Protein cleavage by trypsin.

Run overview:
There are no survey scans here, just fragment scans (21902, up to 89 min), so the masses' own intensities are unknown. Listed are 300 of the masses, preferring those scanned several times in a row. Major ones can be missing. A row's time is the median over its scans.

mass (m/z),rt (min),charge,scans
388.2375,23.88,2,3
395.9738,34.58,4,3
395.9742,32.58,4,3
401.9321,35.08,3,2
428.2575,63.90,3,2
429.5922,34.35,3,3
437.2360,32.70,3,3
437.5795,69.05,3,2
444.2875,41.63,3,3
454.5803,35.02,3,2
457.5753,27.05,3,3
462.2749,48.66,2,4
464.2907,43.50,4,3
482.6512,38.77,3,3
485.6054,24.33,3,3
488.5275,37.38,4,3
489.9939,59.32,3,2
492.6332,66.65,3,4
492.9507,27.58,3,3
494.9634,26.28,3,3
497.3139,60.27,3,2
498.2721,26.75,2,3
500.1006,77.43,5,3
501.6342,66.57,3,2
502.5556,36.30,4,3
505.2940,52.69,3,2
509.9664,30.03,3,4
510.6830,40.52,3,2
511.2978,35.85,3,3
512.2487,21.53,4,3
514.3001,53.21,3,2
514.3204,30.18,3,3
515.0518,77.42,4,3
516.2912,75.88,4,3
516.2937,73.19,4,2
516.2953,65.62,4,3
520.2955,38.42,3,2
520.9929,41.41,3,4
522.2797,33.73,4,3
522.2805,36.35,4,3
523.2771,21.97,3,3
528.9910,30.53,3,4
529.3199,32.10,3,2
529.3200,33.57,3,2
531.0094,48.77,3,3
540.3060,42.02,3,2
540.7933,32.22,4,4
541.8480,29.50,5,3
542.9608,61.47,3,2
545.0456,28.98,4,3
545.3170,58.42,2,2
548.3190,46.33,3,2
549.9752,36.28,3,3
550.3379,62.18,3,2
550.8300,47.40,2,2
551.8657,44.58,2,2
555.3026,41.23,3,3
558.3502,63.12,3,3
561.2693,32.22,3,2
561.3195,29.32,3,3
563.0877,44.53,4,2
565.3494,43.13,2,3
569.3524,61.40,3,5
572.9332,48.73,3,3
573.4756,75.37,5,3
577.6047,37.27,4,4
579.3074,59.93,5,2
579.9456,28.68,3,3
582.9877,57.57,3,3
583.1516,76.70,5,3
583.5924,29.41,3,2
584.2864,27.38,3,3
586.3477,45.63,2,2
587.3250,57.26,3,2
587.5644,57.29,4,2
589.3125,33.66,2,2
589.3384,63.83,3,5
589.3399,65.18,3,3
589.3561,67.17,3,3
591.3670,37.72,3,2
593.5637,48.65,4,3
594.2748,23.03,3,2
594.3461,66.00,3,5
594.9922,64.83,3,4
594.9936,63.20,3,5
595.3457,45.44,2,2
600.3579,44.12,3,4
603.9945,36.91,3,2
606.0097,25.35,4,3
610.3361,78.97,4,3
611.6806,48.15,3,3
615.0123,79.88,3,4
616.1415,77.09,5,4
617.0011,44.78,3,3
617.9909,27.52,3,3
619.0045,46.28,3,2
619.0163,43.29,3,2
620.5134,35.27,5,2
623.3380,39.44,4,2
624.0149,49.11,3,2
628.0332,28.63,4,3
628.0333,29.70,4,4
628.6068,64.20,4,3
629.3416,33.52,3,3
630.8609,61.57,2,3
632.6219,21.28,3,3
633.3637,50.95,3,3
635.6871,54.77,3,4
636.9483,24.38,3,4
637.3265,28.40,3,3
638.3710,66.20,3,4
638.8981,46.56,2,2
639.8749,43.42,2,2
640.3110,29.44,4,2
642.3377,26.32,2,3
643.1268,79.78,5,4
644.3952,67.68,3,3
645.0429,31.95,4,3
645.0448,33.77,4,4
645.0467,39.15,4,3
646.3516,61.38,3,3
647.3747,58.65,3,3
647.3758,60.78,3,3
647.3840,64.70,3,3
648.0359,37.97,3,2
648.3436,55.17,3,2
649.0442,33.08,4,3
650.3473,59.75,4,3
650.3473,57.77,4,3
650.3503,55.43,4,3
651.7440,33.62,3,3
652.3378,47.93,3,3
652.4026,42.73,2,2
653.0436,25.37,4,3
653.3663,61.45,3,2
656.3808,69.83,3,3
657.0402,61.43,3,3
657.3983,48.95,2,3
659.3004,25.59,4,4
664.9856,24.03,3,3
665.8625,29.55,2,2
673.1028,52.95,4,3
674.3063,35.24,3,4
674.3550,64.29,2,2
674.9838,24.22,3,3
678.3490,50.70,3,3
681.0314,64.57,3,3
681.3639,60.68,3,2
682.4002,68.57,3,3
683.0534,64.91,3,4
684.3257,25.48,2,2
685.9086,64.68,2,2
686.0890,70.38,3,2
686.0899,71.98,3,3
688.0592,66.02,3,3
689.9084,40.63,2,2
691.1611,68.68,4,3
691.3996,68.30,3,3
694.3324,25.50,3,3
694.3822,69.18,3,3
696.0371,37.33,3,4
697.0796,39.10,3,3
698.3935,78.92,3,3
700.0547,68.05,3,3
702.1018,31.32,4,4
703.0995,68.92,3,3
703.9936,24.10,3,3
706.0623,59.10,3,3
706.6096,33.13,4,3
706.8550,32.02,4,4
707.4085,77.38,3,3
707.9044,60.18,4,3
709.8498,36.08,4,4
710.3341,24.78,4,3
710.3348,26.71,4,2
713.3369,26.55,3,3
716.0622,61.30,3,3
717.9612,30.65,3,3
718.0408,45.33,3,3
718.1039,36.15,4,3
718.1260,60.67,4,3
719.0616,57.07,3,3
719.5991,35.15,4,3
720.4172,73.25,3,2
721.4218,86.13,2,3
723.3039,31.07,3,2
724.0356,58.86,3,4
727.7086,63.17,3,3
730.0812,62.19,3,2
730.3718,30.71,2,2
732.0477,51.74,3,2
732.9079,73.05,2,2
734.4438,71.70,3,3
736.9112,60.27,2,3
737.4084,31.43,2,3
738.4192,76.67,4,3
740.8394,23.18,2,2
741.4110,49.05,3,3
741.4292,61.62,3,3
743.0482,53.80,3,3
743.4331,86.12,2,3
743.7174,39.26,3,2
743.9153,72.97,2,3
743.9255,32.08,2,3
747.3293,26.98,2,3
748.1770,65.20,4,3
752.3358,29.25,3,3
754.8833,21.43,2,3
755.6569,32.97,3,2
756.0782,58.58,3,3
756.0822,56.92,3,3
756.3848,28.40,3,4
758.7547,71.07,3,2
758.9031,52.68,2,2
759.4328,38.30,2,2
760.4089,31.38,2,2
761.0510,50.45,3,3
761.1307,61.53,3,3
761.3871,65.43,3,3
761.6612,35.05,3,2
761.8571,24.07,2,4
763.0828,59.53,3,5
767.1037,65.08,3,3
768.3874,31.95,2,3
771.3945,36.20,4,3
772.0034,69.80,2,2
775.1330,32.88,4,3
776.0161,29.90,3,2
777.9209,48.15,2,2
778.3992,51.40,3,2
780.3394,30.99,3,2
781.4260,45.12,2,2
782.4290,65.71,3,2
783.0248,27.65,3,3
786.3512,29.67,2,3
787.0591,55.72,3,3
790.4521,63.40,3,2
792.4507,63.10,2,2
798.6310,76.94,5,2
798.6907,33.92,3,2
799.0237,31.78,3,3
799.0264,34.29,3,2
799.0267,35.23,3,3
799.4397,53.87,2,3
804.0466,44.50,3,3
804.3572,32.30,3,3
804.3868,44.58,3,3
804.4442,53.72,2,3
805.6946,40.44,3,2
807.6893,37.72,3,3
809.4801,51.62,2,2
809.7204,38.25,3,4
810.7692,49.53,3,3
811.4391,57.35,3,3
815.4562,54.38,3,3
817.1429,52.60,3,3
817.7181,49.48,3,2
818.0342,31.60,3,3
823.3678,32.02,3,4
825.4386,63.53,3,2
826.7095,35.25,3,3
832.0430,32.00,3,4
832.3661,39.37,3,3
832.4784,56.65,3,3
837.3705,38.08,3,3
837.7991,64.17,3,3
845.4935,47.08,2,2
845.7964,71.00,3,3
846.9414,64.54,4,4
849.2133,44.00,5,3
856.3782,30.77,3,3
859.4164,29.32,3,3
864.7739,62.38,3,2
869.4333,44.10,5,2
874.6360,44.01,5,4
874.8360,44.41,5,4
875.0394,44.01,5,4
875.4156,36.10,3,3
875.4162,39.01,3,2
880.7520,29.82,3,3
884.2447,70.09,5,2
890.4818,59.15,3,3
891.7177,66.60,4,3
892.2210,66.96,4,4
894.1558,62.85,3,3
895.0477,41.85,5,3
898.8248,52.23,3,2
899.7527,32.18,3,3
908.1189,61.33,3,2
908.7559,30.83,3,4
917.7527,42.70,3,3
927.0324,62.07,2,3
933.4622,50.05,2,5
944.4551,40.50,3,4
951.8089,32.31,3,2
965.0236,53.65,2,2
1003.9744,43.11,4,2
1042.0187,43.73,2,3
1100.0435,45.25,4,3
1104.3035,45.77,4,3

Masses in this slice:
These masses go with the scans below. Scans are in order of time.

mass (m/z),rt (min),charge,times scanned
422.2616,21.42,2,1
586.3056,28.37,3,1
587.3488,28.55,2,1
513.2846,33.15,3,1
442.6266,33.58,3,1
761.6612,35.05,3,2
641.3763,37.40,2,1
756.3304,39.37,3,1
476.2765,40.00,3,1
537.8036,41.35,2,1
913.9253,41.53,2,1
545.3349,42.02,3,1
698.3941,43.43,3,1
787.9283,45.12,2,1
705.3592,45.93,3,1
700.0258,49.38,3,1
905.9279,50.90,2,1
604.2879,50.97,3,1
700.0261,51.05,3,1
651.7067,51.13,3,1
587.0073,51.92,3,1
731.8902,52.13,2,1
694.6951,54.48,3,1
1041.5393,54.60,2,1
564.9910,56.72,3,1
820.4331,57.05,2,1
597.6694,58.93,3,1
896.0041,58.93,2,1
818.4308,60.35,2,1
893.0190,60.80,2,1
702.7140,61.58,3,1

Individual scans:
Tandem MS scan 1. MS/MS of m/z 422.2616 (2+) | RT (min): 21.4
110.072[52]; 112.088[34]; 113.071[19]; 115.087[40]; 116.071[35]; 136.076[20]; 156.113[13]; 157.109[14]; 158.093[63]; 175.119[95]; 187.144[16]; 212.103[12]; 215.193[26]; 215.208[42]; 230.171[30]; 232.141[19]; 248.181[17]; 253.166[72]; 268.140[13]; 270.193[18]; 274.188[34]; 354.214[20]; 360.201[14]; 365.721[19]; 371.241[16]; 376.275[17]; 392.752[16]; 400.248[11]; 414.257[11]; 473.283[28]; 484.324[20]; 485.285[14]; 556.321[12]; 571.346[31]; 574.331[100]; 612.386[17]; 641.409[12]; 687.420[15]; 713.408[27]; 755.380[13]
Sequence: IRTLQGR (confidence 0.99)
Fragment matches:
574.331: y5
175.119: y1
253.166: b2-NH3
158.093: y1-NH3
112.088: immonium R-NH3
473.283: y4
713.408: y6-NH3
484.324: b4
354.214: b3-NH3
232.141: y2
365.721: y6(2+)
270.193: b2
612.386: b5
371.241: b3
157.109: y1-H2O
360.201: y3
556.321: y5-H2O

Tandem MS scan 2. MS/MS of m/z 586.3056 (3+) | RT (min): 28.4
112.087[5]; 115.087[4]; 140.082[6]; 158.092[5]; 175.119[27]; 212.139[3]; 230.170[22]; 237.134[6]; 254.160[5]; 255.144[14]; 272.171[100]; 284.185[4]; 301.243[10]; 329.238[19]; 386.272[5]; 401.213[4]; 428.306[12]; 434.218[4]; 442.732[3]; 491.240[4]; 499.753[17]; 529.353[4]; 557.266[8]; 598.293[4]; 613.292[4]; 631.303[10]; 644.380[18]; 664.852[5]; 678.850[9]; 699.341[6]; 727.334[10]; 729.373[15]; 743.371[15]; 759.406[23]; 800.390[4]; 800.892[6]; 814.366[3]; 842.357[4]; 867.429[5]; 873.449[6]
Sequence: (+229.16)-VVTDDNPRTEEPR (confidence 0.99)
Fragment matches:
272.171: y2
175.119: y1
759.406: b5
230.170: whole tag
329.238: b1
644.380: b4
499.753: y8(2+)
743.371: b11(2+)
255.144: y2-NH3
428.306: b2
301.243: a1
631.303: y5
678.850: b10(2+)
557.266: y9(2+)
873.449: b6
112.087: immonium R-NH3
254.160: y2-H2O
158.092: y1-NH3
867.429: y7-NH3
434.218: y7-NH3(2+)
529.353: b3
401.213: y3
613.292: y5-H2O
491.240: y8-NH3(2+)
442.732: y7(2+)

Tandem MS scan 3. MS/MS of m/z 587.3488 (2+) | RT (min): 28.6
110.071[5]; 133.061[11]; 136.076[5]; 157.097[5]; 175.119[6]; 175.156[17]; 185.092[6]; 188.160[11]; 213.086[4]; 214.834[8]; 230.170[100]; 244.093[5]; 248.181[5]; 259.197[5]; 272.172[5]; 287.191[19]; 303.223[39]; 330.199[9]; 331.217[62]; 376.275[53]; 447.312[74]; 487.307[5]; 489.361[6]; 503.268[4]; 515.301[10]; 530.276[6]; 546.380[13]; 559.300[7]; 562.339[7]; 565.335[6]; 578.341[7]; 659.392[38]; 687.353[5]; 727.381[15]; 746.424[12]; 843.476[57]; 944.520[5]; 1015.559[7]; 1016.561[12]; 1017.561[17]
Sequence: (+229.16)-TPSPDAK(+229.16) (confidence 0.99)
Fragment matches:
230.170: whole tag
447.312: y2
331.217: b1
843.476: y6
376.275: y1
303.223: a1
659.392: y4
727.381: b5
746.424: y5
515.301: b3
330.199: y4(2+)
562.339: y3
578.341: precursor-H2O(2+)
185.092: int PS
157.097: int PS-CO
487.307: a3
213.086: int PD

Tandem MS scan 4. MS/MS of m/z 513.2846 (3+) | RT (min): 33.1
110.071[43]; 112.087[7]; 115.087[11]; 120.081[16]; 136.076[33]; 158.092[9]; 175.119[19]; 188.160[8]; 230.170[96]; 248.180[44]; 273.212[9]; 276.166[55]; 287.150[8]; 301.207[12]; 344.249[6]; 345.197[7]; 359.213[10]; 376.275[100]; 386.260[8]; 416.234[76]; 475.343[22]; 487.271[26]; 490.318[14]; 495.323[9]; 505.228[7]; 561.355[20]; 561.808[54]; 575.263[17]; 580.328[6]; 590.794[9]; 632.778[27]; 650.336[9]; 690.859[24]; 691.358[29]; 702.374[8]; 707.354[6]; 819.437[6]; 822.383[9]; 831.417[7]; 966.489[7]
Sequence: (+229.16)-ADFREEANK(+229.16) (confidence 0.99)
Fragment matches:
376.275: y1
230.170: whole tag
416.234: b2
561.808: y7(2+)
561.355: y3
120.081: immonium F
490.318: y2
301.207: b1
273.212: a1
702.374: b4-NH3
831.417: b5-NH3
112.087: immonium R-NH3
819.437: y5

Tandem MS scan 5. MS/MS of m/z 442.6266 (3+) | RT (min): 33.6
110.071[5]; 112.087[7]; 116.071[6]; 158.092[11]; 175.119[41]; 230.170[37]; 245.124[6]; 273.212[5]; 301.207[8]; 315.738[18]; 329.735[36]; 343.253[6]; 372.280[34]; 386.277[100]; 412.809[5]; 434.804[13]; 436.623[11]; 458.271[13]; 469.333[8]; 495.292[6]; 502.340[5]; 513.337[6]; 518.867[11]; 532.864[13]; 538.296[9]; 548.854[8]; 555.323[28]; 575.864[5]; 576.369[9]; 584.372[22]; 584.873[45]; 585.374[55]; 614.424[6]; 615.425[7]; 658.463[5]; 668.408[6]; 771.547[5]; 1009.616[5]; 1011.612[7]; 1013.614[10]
Sequence: (+229.16)-AK(+229.16)LPPVSR (confidence 0.99)
Fragment matches:
386.277: b3(2+)
175.119: y1
230.170: whole tag
329.735: b2(2+)
555.323: y5
434.804: b4(2+)
458.271: y4
532.864: b6(2+)
436.623: precursor-H2O(3+)
158.092: y1-NH3
538.296: y5-NH3
301.207: b1
112.087: immonium R-NH3
668.408: y6
513.337: y7(2+)
245.124: y2-NH3
658.463: b2
273.212: a1
771.547: b3

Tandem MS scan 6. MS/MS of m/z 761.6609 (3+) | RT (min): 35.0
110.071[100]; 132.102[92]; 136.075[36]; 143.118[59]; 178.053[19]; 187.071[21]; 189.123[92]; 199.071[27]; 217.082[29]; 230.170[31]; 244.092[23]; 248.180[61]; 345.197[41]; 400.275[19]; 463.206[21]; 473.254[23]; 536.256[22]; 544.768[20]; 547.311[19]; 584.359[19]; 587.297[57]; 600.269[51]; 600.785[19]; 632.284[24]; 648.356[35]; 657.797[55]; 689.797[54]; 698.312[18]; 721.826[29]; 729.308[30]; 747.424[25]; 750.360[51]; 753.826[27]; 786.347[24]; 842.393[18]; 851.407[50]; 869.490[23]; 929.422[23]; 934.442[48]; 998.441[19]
Sequence: (+229.16)-DQGGYTM(+15.99)HQDQEGDTDAGL (confidence 0.99)
Fragment matches:
110.071: immonium H
132.102: y1
189.123: y2
587.297: b4
689.797: b10(2+)
750.360: b5
851.407: b6
934.442: b7-CH4SO
345.197: b1
136.075: immonium Y
230.170: whole tag
217.082: int DT
199.071: int DT-H2O
753.826: b11(2+)
632.284: b9(2+)
473.254: b2
244.092: int QD
187.071: int EG
998.441: b7

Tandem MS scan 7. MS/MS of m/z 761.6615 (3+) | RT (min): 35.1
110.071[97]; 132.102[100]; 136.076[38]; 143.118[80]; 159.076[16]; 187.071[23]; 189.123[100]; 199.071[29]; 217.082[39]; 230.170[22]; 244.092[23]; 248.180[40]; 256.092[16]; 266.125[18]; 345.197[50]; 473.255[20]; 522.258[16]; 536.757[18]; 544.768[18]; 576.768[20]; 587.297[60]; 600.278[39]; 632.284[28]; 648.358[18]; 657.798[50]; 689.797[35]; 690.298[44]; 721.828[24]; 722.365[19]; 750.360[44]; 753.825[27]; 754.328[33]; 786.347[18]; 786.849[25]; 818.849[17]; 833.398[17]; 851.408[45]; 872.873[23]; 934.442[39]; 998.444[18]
The same precursor as scan 6 and at about the same time. The peaks in common include scan 6's b5, b6, b7, b9(2+), b10(2+), b11(2+), y1 and y2.
Sequence: (+229.16)-DQGGYTM(+15.99)HQDQEGDTDAGL (confidence 0.99)
Fragment matches:
132.102: y1
189.123: y2
110.071: immonium H
587.297: b4
345.197: b1
851.408: b6
690.298: b10(2+) 13C
750.360: b5
934.442: b7-CH4SO
217.082: int DT
136.076: immonium Y
689.797: b10(2+)
754.328: b11(2+) 13C
199.071: int DT-H2O
632.284: b9(2+)
753.825: b11(2+)
244.092: int QD
187.071: int EG
230.170: whole tag
473.255: b2
722.365: a5
998.444: b7
266.125: int HQ
833.398: b6-H2O
159.076: int EG-CO

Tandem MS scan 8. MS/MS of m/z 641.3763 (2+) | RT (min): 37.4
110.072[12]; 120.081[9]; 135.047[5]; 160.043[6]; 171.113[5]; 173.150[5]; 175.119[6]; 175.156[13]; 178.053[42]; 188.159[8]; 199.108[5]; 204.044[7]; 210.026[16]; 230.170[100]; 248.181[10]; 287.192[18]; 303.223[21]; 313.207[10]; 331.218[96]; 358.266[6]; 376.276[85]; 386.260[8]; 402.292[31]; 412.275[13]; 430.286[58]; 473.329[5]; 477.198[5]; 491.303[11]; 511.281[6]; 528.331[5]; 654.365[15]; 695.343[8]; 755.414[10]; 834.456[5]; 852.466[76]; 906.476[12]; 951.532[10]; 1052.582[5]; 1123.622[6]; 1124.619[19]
Sequence: (+229.16)-TVPTYDK(+229.16) (confidence 0.99)
Fragment matches:
230.170: whole tag
331.218: b1
376.276: y1
852.466: y5
430.286: b2
402.292: a2
303.223: a1
654.365: y3
412.275: b2-H2O
906.476: b6
491.303: y2
951.532: y6
755.414: y4
358.266: y1-H2O
199.108: int PT
477.198: int PTYD
171.113: int PT-CO
834.456: y5-H2O

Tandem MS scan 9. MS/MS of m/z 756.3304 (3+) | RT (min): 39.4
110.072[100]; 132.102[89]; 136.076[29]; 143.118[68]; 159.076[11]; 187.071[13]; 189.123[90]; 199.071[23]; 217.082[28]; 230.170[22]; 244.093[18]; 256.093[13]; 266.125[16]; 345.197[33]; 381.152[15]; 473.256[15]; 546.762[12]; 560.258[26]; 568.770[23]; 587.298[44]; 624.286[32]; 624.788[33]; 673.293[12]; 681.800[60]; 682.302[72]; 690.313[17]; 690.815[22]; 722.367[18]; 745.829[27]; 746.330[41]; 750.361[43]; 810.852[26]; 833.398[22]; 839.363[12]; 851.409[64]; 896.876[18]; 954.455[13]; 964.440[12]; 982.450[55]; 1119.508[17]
Relative to scan 6, this peptide measures about 15.99 Da lighter. The peaks in common include scan 6's b1, b2, b4, b5, b6, y1 and y2. Moved by the same mass, divided by the ion's charge: that scan's b7 to 982.450, b9(2+) to 624.286, b10(2+) to 681.800, b11(2+) to 745.829.
Sequence: (+229.16)-DQGGYTMHQDQEGDTDAGL (confidence 0.99)
Fragment matches:
110.072: immonium H
189.123: y2
132.102: y1
682.302: b10(2+) 13C
851.409: b6
681.800: b10(2+)
982.450: b7
587.298: b4
750.361: b5
746.330: b11(2+) 13C
345.197: b1
624.788: b9(2+) 13C
624.286: b9(2+)
136.076: immonium Y
217.082: int DT
745.829: b11(2+)
560.258: b8(2+)
199.071: int DT-H2O
230.170: whole tag
833.398: b6-H2O
244.093: int QD
722.367: a5
1119.508: b8
266.125: int HQ
473.256: b2
381.152: int HQD
954.455: a7
187.071: int EG
673.293: b10-NH3(2+)
964.440: b7-H2O
159.076: int EG-CO

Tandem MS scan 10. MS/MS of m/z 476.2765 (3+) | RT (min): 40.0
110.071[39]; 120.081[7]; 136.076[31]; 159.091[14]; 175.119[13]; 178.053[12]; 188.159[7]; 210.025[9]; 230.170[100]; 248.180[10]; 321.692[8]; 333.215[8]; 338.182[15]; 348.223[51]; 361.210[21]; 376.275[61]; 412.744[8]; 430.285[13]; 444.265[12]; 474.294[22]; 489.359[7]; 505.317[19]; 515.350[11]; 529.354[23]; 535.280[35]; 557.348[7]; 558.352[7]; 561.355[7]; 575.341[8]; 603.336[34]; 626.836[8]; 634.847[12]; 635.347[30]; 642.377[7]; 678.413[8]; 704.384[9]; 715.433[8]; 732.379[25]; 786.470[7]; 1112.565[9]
Sequence: (+229.16)-MLEEYRK(+229.16) (confidence 0.99)
Fragment matches:
230.170: whole tag
376.275: y1
348.223: y3(2+)
603.336: b3
136.076: immonium Y
732.379: b4
474.294: b2
361.210: b1
515.350: y2-NH3
704.384: a4
412.744: y4(2+)
575.341: a3
678.413: y3-NH3
333.215: a1

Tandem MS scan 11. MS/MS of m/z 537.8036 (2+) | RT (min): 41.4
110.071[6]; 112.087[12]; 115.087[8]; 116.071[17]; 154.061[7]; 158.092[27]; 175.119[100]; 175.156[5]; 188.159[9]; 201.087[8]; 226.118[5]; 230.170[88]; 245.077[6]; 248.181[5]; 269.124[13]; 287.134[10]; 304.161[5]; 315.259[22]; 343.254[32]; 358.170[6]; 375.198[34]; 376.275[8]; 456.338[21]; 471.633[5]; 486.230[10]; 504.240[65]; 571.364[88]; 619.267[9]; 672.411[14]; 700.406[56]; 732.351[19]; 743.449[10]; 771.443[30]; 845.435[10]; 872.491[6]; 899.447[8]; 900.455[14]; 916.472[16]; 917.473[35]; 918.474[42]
Sequence: (+229.16)-LLDEAER (confidence 0.99)
Fragment matches:
175.119: y1
571.364: b3
230.170: whole tag
504.240: y4
700.406: b4
375.198: y3
343.254: b1
771.443: b5
158.092: y1-NH3
315.259: a1
456.338: b2
732.351: y6
672.411: a4
112.087: immonium R-NH3
287.134: y2-NH3
743.449: a5
486.230: y4-H2O
619.267: y5
201.087: int EA
245.077: int DE
358.170: y3-NH3
304.161: y2

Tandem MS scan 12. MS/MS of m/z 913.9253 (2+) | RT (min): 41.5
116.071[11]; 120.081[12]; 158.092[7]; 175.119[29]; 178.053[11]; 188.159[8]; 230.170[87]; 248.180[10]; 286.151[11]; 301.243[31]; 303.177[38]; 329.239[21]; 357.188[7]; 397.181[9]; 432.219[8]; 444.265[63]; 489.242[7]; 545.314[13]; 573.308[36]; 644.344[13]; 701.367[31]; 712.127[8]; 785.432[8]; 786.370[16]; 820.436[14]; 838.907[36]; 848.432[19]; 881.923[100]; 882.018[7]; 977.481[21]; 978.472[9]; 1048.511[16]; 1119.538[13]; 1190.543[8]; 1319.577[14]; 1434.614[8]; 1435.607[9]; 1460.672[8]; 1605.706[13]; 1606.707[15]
Sequence: (+229.16)-VDEAGFEAAM(+15.99)EEQR (confidence 0.99)
Fragment matches:
881.923: precursor-CH4SO(2+)
230.170: whole tag
444.265: b2
303.177: y2
573.308: b3
301.243: a1
701.367: b5
175.119: y1
977.481: b7
329.239: b1
848.432: b6
786.370: y7-CH4SO
1048.511: b8
820.436: a6
1319.577: y12-CH4SO
644.344: b4
545.314: a3
120.081: immonium F
286.151: y2-NH3
1435.607: y13-CH4SO 13C
432.219: y3
1190.543: y11-CH4SO
1460.672: b12-CH4SO
1434.614: y13-CH4SO
158.092: y1-NH3

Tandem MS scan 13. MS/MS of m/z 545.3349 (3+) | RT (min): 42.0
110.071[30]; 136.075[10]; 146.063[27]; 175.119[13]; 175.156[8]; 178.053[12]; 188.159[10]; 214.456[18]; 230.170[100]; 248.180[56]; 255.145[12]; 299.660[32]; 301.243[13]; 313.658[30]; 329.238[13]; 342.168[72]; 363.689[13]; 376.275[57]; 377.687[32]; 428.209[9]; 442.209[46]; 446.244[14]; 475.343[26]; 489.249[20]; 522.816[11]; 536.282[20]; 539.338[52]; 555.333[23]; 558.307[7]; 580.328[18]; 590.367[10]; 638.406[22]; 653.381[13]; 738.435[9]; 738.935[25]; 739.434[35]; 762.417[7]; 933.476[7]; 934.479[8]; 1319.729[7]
Sequence: (+229.16)-VWK(+229.16)GDDVK(+229.16) (confidence 0.99)
Fragment matches:
230.170: whole tag
376.275: y1
475.343: y2
580.328: b6(2+)
301.243: a1
329.238: b1
653.381: y7(2+)
522.816: b5(2+)
590.367: y3
762.417: y5

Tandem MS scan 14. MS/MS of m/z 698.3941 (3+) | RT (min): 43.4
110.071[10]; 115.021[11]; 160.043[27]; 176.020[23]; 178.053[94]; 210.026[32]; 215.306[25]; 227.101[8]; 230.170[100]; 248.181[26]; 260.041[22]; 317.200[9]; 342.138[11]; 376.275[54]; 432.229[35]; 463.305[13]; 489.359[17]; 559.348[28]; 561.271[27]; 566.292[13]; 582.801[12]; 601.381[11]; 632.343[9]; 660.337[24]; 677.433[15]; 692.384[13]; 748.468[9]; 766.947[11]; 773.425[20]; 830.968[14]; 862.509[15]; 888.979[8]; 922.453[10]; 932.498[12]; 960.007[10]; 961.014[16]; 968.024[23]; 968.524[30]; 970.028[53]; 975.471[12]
Sequence: (+229.16)-SDEVLSDRVNASTLK(+229.16) at M+1 (confidence 0.99)
Fragment matches:
230.170: whole tag
376.275: y1
432.229: b2
559.348: y8(2+)
561.271: b3
660.337: b4
773.425: b5
489.359: y2
677.433: y4
862.509: y6
830.968: y13(2+)
692.384: precursor-NH3(3+)
566.292: b8(2+)
975.471: b7
748.468: y5
317.200: b1
632.343: a4

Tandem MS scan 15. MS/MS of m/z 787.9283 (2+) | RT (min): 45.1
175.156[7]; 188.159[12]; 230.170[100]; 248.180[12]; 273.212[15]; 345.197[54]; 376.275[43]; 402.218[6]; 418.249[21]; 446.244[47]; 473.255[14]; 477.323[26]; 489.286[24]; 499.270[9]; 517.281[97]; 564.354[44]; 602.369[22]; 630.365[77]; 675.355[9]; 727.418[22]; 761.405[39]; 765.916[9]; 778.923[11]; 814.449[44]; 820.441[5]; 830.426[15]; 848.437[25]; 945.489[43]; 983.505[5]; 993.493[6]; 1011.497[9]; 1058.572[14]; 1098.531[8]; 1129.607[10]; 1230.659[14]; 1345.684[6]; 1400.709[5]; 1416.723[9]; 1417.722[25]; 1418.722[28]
Sequence: (+229.16)-DTAIMSYSTK(+229.16) (confidence 0.99)
Fragment matches:
230.170: whole tag
517.281: b3
630.365: b4
345.197: b1
446.244: b2
564.354: y3
814.449: y5
376.275: y1
945.489: y6
761.405: b5
477.323: y2
848.437: b6
489.286: a3
602.369: a4
727.418: y4
418.249: a2
830.426: b6-H2O
1058.572: y7
1230.659: y9
778.923: precursor-H2O(2+)
1129.607: y8
499.270: b3-H2O
1011.497: b7
1098.531: b8
993.493: b7-H2O
983.505: a7
820.441: a6

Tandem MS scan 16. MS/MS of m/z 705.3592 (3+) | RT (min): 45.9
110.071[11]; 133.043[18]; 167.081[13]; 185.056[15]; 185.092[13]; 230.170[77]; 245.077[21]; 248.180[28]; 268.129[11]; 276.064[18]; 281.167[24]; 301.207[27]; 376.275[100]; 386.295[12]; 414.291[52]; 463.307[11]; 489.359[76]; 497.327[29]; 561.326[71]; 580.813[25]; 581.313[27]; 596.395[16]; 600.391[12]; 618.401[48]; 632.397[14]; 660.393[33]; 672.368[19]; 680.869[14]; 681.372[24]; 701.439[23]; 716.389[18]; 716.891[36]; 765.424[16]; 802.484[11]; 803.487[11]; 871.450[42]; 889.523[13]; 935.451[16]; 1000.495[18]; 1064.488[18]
Sequence: (+229.16)-AIM(+15.99)VC(+57.02)DEPSTM(+15.99)ELK(+229.16) (confidence 0.99)
Fragment matches:
376.275: y1
230.170: whole tag
489.359: y2
561.326: b3
414.291: b2
618.401: y3
871.450: b6-CH4SO
660.393: b4
497.327: b3-CH4SO
301.207: b1
701.439: y4-CH4SO
245.077: int DE
276.064: int C(+57.02)D
1064.488: b7
133.043: immonium C(cam)
1000.495: b7-CH4SO
935.451: b6
596.395: b4-CH4SO
632.397: a4
889.523: y6-CH4SO
167.081: int PS-H2O
185.092: int PS
386.295: a2
600.391: y3-H2O
803.487: y5-CH4SO 13C
802.484: y5-CH4SO

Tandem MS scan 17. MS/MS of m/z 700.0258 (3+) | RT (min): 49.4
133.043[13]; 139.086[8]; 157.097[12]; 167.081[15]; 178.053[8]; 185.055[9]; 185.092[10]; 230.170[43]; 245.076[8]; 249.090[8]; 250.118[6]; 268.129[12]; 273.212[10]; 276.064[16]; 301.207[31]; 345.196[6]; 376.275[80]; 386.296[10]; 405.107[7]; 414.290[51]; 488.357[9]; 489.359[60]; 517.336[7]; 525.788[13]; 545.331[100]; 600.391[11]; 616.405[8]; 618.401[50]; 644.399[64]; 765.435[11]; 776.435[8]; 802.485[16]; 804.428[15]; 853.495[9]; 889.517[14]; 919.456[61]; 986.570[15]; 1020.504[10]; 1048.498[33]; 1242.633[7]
Relative to scan 16, this peptide measures about 16.00 Da lighter. The peaks in common include that scan's b1, b2, y1, y2 and y3. Shifted by that mass: that scan's b3 to 545.331, b4 to 644.399, b6 to 919.456, b7 to 1048.498.
Sequence: (+229.16)-AIMVC(+57.02)DEPSTM(+15.99)ELK(+229.16) (confidence 0.99)
Fragment matches:
545.331: b3
376.275: y1
644.399: b4
919.456: b6
489.359: y2
414.290: b2
618.401: y3
230.170: whole tag
1048.498: b7
301.207: b1
276.064: int C(+57.02)D
802.485: y5-CH4SO
986.570: y7-CH4SO
804.428: b5
167.081: int PS-H2O
889.517: y6-CH4SO
525.788: y7(2+)
133.043: immonium C(cam)
157.097: int PS-CO
600.391: y3-H2O
765.435: y4
185.092: int PS
273.212: a1
1020.504: a7
386.296: a2
776.435: a5
245.076: int DE
616.405: a4
249.090: int TM(+15.99)
517.336: a3
405.107: int C(+57.02)DE

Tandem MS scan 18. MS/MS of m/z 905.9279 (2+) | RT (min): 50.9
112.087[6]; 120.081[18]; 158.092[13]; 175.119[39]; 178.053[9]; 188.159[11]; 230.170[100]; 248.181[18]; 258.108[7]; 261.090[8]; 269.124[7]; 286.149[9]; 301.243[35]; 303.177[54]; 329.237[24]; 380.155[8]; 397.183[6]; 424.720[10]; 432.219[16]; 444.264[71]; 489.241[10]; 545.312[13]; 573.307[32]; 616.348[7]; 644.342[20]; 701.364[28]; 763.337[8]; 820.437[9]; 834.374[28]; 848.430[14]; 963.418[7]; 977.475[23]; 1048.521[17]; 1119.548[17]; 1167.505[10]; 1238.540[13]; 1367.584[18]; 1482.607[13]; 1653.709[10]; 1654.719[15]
Relative to scan 12, the neutral mass is about 15.99 Da lighter. Shared peaks include scan 12's b4, b5, b6, b7, b8, y1, y2 and y3.
Sequence: (+229.16)-VDEAGFEAAMEEQR (confidence 0.99)
Fragment matches:
230.170: whole tag
444.264: b2
303.177: y2
175.119: y1
301.243: a1
573.307: b3
701.364: b5
834.374: y7
329.237: b1
977.475: b7
644.342: b4
1367.584: y12
120.081: immonium F
1119.548: b9
1048.521: b8
432.219: y3
848.430: b6
1238.540: y11
158.092: y1-NH3
1482.607: y13
545.312: a3
1167.505: y10
820.437: a6
286.149: y2-NH3
763.337: y6
261.090: int ME
616.348: a4
258.108: int EQ
963.418: y8
112.087: immonium R-NH3

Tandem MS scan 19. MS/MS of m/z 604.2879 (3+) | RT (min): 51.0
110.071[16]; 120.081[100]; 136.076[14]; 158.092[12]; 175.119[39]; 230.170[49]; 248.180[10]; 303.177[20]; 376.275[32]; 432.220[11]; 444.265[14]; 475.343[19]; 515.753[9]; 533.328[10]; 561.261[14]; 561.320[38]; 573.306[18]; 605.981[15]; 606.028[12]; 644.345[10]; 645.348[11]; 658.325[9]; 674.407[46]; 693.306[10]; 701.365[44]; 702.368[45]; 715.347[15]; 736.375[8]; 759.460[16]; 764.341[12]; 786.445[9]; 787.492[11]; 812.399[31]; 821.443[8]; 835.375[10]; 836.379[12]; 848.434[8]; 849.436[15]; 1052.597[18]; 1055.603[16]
Same neutral mass as scan 18, in a different charge state and at about the same time. The peaks in common include that scan's b2, b3, b4, b5, b6, y1, y2 and y3.
Sequence: (+229.16)-VDEAGFEAAMEEQR (confidence 0.99)
Fragment matches:
120.081: immonium F
230.170: whole tag
701.365: b5
175.119: y1
303.177: y2
573.306: b3
561.261: y4
444.265: b2
158.092: y1-NH3
432.220: y3
644.345: b4
848.434: b6

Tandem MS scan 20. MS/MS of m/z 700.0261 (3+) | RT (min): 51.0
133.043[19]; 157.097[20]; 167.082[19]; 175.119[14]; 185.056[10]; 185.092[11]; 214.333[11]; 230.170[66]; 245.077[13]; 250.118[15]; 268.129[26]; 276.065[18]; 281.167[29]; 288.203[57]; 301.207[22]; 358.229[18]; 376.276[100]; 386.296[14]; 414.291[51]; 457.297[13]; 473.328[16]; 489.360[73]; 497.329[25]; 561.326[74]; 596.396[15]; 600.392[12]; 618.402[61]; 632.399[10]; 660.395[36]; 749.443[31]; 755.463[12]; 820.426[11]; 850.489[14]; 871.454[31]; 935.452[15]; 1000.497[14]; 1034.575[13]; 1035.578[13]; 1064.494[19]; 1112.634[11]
The same precursor as scan 17, but 2 min later. A modification may sit on another residue here, which would move the fragments between the two sites. Shared peaks include that scan's b1, b2, y1, y2 and y3.
Sequence: (+229.16)-AIM(+15.99)VC(+57.02)DEPSTMELK(+229.16) (confidence 0.99)
Fragment matches:
376.276: y1
561.326: b3
489.360: y2
230.170: whole tag
618.402: y3
414.291: b2
660.395: b4
749.443: y4
871.454: b6-CH4SO
497.329: b3-CH4SO
301.207: b1
157.097: int PS-CO
133.043: immonium C(cam)
1064.494: b7
167.082: int PS-H2O
276.065: int C(+57.02)D
935.452: b6
596.396: b4-CH4SO
850.489: y5
386.296: a2
1000.497: b7-CH4SO
1035.578: y7 13C
245.077: int DE
1034.575: y7
600.392: y3-H2O
185.092: int PS
820.426: b5
632.399: a4

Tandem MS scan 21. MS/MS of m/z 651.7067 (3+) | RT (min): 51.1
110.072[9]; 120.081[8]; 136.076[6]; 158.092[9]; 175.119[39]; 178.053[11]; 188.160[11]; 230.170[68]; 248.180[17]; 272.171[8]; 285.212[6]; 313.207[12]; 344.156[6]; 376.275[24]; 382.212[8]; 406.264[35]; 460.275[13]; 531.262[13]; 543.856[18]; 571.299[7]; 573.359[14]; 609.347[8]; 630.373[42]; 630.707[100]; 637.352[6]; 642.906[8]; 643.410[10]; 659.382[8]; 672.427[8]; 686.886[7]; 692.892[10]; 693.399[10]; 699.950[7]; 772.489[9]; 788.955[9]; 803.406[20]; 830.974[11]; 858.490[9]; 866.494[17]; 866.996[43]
Sequence: (+229.16)-M(+15.99)FIVGK(+229.16)PTIMGER (confidence 0.90)
Fragment matches:
230.170: whole tag
630.373: precursor-CH4SO(3+)
175.119: y1
803.406: y7
573.359: b3-CH4SO
460.275: b2-CH4SO
788.955: y12(2+)
158.092: y1-NH3
609.347: y9(2+)
672.427: b4-CH4SO
120.081: immonium F
637.352: b3
344.156: y3-NH3

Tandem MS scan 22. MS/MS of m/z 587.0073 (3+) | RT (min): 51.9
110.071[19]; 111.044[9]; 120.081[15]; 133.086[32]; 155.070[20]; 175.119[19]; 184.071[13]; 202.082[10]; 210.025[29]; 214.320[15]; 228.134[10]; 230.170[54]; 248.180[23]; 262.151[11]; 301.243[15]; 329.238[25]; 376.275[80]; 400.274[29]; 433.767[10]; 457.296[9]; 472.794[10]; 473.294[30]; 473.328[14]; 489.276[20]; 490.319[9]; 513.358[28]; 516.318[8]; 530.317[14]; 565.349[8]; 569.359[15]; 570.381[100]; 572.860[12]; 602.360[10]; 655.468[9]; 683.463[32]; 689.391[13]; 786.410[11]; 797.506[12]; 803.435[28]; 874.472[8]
Sequence: (+229.16)-VALGLNSANSINISR at M+1 (confidence 0.99)
Fragment matches:
570.381: b4
230.170: whole tag
683.463: b5
400.274: b2
513.358: b3
803.435: y7
329.238: b1
489.276: y4
175.119: y1
301.243: a1
184.071: int NS-H2O
689.391: y6
797.506: b6
786.410: y7-NH3
262.151: y2
228.134: int LN
202.082: int NS
602.360: y5
655.468: a5
874.472: y8

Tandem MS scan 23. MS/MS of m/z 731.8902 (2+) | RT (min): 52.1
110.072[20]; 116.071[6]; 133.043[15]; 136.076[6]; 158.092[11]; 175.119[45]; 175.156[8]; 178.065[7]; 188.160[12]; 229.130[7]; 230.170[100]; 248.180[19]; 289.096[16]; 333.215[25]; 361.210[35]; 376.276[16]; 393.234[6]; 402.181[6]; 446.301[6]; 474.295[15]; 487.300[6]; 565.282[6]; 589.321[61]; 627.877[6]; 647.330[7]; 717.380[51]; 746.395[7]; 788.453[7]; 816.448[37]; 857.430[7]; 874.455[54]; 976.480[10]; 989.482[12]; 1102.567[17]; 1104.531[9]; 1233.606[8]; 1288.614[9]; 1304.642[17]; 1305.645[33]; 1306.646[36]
Sequence: (+229.16)-MLDQVC(+57.02)QLAR (confidence 0.99)
Fragment matches:
230.170: whole tag
589.321: b3
874.455: y7
717.380: b4
175.119: y1
816.448: b5
361.210: b1
333.215: a1
1102.567: y9
289.096: int C(+57.02)Q
133.043: immonium C(cam)
474.295: b2
989.482: y8
158.092: y1-NH3
976.480: b6
1104.531: b7
647.330: y5
857.430: y7-NH3
229.130: y2-NH3
788.453: a5
746.395: y6
402.181: int C(+57.02)QL
487.300: y4
446.301: a2

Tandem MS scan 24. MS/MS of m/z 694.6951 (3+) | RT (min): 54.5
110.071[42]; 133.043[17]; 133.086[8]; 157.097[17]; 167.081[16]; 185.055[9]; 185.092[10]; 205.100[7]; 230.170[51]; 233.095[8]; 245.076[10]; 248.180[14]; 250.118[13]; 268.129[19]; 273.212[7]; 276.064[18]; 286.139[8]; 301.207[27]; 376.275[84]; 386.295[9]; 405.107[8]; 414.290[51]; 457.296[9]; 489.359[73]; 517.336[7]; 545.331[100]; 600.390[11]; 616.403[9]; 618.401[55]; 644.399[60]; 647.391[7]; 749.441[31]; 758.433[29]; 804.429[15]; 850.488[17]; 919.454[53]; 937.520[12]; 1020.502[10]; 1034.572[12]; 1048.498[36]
Relative to scan 17, this peptide measures about 15.99 Da lighter. The peaks in common include scan 17's b3, b4, b5, b6, b7, y1, y2 and y3. Moved by the same mass: scan 17's y4 to 749.441.
Sequence: (+229.16)-AIMVC(+57.02)DEPSTMELK(+229.16) (confidence 0.99)
Fragment matches:
545.331: b3
376.275: y1
489.359: y2
644.399: b4
618.401: y3
919.454: b6
230.170: whole tag
414.290: b2
1048.498: b7
749.441: y4
301.207: b1
268.129: int PST-H2O
276.064: int C(+57.02)D
157.097: int PS-CO
850.488: y5
133.043: immonium C(cam)
167.081: int PS-H2O
804.429: b5
937.520: y6
1034.572: y7
600.390: y3-H2O
245.076: int DE
185.092: int PS
1020.502: a7
386.295: a2
616.403: a4
405.107: int C(+57.02)DE
286.139: int PST
233.095: int TM
273.212: a1
517.336: a3
205.100: int TM-CO

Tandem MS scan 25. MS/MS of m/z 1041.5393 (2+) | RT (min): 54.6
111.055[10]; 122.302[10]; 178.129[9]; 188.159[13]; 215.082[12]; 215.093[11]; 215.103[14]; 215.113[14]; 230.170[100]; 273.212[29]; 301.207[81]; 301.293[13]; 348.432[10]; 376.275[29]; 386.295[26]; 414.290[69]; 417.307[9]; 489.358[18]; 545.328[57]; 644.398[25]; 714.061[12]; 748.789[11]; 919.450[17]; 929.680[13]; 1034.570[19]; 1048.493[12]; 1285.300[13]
Same neutral mass as scan 24, at another charge and at about the same time. Recurring here: that scan's b2, b3, b4, b6, b7, y1, y2 and y7.
Sequence: (+229.16)-AIMVC(+57.02)DEPSTMELK(+229.16) (confidence 0.99)
Fragment matches:
230.170: whole tag
301.207: b1
414.290: b2
545.328: b3
273.212: a1
376.275: y1
386.295: a2
644.398: b4
1034.570: y7
489.358: y2
919.450: b6
1048.493: b7

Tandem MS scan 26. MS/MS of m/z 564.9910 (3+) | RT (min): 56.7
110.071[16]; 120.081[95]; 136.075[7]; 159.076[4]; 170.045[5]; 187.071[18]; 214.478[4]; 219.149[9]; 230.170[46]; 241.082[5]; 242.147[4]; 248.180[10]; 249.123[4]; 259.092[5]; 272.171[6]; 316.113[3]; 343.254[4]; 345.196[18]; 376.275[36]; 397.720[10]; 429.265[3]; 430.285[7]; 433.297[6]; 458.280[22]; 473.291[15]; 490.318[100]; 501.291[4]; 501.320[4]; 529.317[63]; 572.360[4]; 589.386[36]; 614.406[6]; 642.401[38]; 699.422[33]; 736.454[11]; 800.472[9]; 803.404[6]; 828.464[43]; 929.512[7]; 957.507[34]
Sequence: (+229.16)-DIALGEEFVNK(+229.16) (confidence 0.99)
Fragment matches:
490.318: y2
120.081: immonium F
529.317: b3
230.170: whole tag
828.464: b6
642.401: b4
376.275: y1
589.386: y3
957.507: b7
699.422: b5
458.280: b2
345.196: b1
187.071: int GE
473.291: y2-NH3
736.454: y4
800.472: a6
929.512: a7
430.285: a2
614.406: a4
259.092: int EE
241.082: int EE-H2O
501.320: a3
159.076: int GE-CO
242.147: int ALG
572.360: y3-NH3
316.113: int GEE

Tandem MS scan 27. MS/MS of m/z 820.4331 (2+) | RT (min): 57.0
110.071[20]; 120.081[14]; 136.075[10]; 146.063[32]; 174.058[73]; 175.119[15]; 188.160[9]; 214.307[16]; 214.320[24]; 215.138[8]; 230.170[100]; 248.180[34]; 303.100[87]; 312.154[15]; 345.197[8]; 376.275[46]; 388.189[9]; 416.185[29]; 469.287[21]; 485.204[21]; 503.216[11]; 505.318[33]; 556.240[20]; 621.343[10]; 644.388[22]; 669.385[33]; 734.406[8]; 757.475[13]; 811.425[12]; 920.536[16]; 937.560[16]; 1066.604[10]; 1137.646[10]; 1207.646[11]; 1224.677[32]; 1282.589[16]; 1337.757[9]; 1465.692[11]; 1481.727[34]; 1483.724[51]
Sequence: (+42.01)-MELSAEYLREK(+229.16) (confidence 0.99)
Fragment matches:
230.170: whole tag
303.100: b2
174.058: b1
376.275: y1
505.318: y2
669.385: y9(2+)
1224.677: y8
146.063: a1
416.185: b3
644.388: y3-NH3
469.287: y5(2+)
485.204: b4-H2O
556.240: b5-H2O
920.536: y5-NH3
937.560: y5
757.475: y4-NH3
811.425: precursor-H2O(2+)
503.216: b4
1207.646: y8-NH3
1066.604: y6
1137.646: y7
136.075: immonium Y
388.189: a3
1337.757: y9

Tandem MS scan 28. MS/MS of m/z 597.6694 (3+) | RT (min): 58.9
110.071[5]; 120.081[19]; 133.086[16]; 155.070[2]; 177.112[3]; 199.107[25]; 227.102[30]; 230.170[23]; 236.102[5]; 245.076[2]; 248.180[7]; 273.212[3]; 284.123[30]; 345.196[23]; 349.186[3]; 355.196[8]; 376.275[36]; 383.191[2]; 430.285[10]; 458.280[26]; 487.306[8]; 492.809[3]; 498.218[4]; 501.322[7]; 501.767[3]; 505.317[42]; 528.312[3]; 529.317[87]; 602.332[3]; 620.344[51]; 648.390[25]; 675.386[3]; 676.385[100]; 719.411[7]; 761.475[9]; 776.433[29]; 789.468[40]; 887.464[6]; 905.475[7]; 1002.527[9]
Sequence: (+229.16)-DIAFLPEGVDEK(+229.16) (confidence 0.99)
Fragment matches:
676.385: b4
529.317: b3
620.344: y3
505.317: y2
789.468: b5
376.275: y1
227.102: int PE
284.123: int PEG
776.433: y5
458.280: b2
199.107: int PE-CO
648.390: a4
230.170: whole tag
345.196: b1
120.081: immonium F
430.285: a2
761.475: a5
1002.527: y7
487.306: y2-H2O
905.475: y6
501.322: a3
719.411: y4
887.464: y6-H2O
498.218: int PEGVD
501.767: y7(2+)
602.332: y3-H2O
245.076: int DE
383.191: int PEGV

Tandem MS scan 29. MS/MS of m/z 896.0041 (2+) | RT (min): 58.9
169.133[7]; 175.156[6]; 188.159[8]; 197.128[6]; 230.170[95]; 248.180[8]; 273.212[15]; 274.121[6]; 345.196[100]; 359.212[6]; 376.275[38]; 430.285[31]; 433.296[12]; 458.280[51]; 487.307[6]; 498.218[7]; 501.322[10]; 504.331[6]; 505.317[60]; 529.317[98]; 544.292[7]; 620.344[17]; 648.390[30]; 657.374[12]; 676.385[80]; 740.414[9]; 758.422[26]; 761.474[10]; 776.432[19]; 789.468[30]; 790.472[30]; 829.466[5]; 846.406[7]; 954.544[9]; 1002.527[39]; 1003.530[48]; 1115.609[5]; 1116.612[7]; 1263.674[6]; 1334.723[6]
The same neutral mass as scan 28, in a different charge state and at about the same time. The peaks in common include that scan's b3, b4, b5, y1, y2, y3, y5 and y7.
Sequence: (+229.16)-DIAFLPEGVDEK(+229.16) (confidence 0.99)
Fragment matches:
345.196: b1
529.317: b3
230.170: whole tag
676.385: b4
505.317: y2
458.280: b2
1003.530: y7 13C
1002.527: y7
376.275: y1
430.285: a2
648.390: a4
790.472: b5 13C
789.468: b5
758.422: y5-H2O
776.432: y5
620.344: y3
501.322: a3
761.474: a5
1116.612: y8 13C
498.218: int PEGVD
487.307: y2-H2O
1115.609: y8

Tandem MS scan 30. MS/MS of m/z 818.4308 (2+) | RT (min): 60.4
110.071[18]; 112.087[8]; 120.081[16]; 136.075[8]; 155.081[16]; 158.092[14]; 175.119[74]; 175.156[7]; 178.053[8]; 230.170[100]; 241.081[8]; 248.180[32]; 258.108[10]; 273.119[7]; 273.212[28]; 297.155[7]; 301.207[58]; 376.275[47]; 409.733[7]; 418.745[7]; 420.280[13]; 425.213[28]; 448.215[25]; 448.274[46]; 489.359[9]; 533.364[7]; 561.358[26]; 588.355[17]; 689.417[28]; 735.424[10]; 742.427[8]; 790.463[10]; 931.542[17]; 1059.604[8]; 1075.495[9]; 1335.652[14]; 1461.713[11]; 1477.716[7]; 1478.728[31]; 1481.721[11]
Sequence: (+229.16)-AFLQELQEASDR (confidence 0.99)
Fragment matches:
230.170: whole tag
175.119: y1
301.207: b1
448.274: b2
689.417: b4
273.212: a1
561.358: b3
448.215: y4
931.542: b6
120.081: immonium F
158.092: y1-NH3
1335.652: y11
420.280: a2
258.108: int QE
1075.495: y9
112.087: immonium R-NH3
1059.604: b7
533.364: a3
273.119: y2-NH3

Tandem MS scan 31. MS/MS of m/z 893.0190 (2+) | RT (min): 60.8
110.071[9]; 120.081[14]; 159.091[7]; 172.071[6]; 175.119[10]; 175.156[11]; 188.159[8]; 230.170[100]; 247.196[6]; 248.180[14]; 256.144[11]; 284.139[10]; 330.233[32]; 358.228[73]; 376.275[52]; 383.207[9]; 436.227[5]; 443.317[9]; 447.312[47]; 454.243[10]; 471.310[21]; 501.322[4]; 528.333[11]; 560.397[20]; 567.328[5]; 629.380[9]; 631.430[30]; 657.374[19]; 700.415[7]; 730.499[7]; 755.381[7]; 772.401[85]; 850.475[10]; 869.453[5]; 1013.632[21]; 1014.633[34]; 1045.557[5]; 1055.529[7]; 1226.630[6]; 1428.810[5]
Sequence: (+229.16)-QLGEDPWVAIAK(+229.16) (confidence 0.99)
Fragment matches:
230.170: whole tag
772.401: b5
358.228: b1
376.275: y1
447.312: y2
330.233: a1
631.430: y4
1013.632: y7
471.310: b2
560.397: y3
657.374: b4
256.144: int PW-CO
528.333: b3
454.243: int PWVA
284.139: int PW
383.207: int PWV
443.317: a2
629.380: a4
730.499: y5
1055.529: b7
159.091: immonium W
755.381: b5-NH3
567.328: int PWVAI
869.453: b6

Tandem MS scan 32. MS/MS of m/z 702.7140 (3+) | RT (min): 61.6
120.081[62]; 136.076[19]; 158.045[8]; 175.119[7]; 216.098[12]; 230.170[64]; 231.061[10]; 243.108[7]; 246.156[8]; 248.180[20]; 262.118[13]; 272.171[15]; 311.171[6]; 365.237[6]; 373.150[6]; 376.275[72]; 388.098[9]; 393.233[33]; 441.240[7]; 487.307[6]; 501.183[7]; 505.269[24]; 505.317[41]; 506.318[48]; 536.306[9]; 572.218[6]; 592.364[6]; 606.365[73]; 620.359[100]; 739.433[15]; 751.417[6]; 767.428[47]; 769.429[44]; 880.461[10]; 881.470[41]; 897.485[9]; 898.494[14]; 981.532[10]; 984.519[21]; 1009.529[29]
Sequence: (+229.16)-YLNFNQLSQYTEK(+229.16) (confidence 0.99)
Fragment matches:
620.359: b3
606.365: y3
376.275: y1
230.170: whole tag
120.081: immonium F
506.318: b2
767.428: b4
769.429: y4
505.317: y2
881.470: b5
393.233: b1
1009.529: b6
984.519: y6
136.076: immonium Y
739.433: a4
262.118: int NF
216.098: int SQ
880.461: y5-NH3
981.532: a6
897.485: y5
243.108: int NQ
592.364: a3
365.237: a1
751.417: y4-H2O
487.307: y2-H2O

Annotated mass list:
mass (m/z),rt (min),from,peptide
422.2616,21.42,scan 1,IRTLQGR
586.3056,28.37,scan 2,(+229.16)-VVTDDNPRTEEPR
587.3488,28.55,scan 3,(+229.16)-TPSPDAK(+229.16)
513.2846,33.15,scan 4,(+229.16)-ADFREEANK(+229.16)
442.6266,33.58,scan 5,(+229.16)-AK(+229.16)LPPVSR
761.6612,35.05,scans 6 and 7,(+229.16)-DQGGYTM(+15.99)HQDQEGDTDAGL
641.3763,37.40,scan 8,(+229.16)-TVPTYDK(+229.16)
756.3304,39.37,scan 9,(+229.16)-DQGGYTMHQDQEGDTDAGL
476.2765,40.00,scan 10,(+229.16)-MLEEYRK(+229.16)
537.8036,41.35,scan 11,(+229.16)-LLDEAER
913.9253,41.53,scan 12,(+229.16)-VDEAGFEAAM(+15.99)EEQR
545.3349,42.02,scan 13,(+229.16)-VWK(+229.16)GDDVK(+229.16)
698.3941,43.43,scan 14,(+229.16)-SDEVLSDRVNASTLK(+229.16) at M+1
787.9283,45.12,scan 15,(+229.16)-DTAIMSYSTK(+229.16)
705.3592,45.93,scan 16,(+229.16)-AIM(+15.99)VC(+57.02)DEPSTM(+15.99)ELK(+229.16)
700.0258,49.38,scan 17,(+229.16)-AIMVC(+57.02)DEPSTM(+15.99)ELK(+229.16)
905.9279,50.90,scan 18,(+229.16)-VDEAGFEAAMEEQR
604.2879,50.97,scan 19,(+229.16)-VDEAGFEAAMEEQR
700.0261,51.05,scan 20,(+229.16)-AIM(+15.99)VC(+57.02)DEPSTMELK(+229.16)
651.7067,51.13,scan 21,(+229.16)-M(+15.99)FIVGK(+229.16)PTIMGER
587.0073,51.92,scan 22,(+229.16)-VALGLNSANSINISR at M+1
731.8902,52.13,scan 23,(+229.16)-MLDQVC(+57.02)QLAR
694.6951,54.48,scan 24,(+229.16)-AIMVC(+57.02)DEPSTMELK(+229.16)
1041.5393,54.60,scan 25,(+229.16)-AIMVC(+57.02)DEPSTMELK(+229.16)
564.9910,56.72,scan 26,(+229.16)-DIALGEEFVNK(+229.16)
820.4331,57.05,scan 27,(+42.01)-MELSAEYLREK(+229.16)
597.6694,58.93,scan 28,(+229.16)-DIAFLPEGVDEK(+229.16)
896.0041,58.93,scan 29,(+229.16)-DIAFLPEGVDEK(+229.16)
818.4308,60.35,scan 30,(+229.16)-AFLQELQEASDR
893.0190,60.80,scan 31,(+229.16)-QLGEDPWVAIAK(+229.16)
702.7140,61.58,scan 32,(+229.16)-YLNFNQLSQYTEK(+229.16)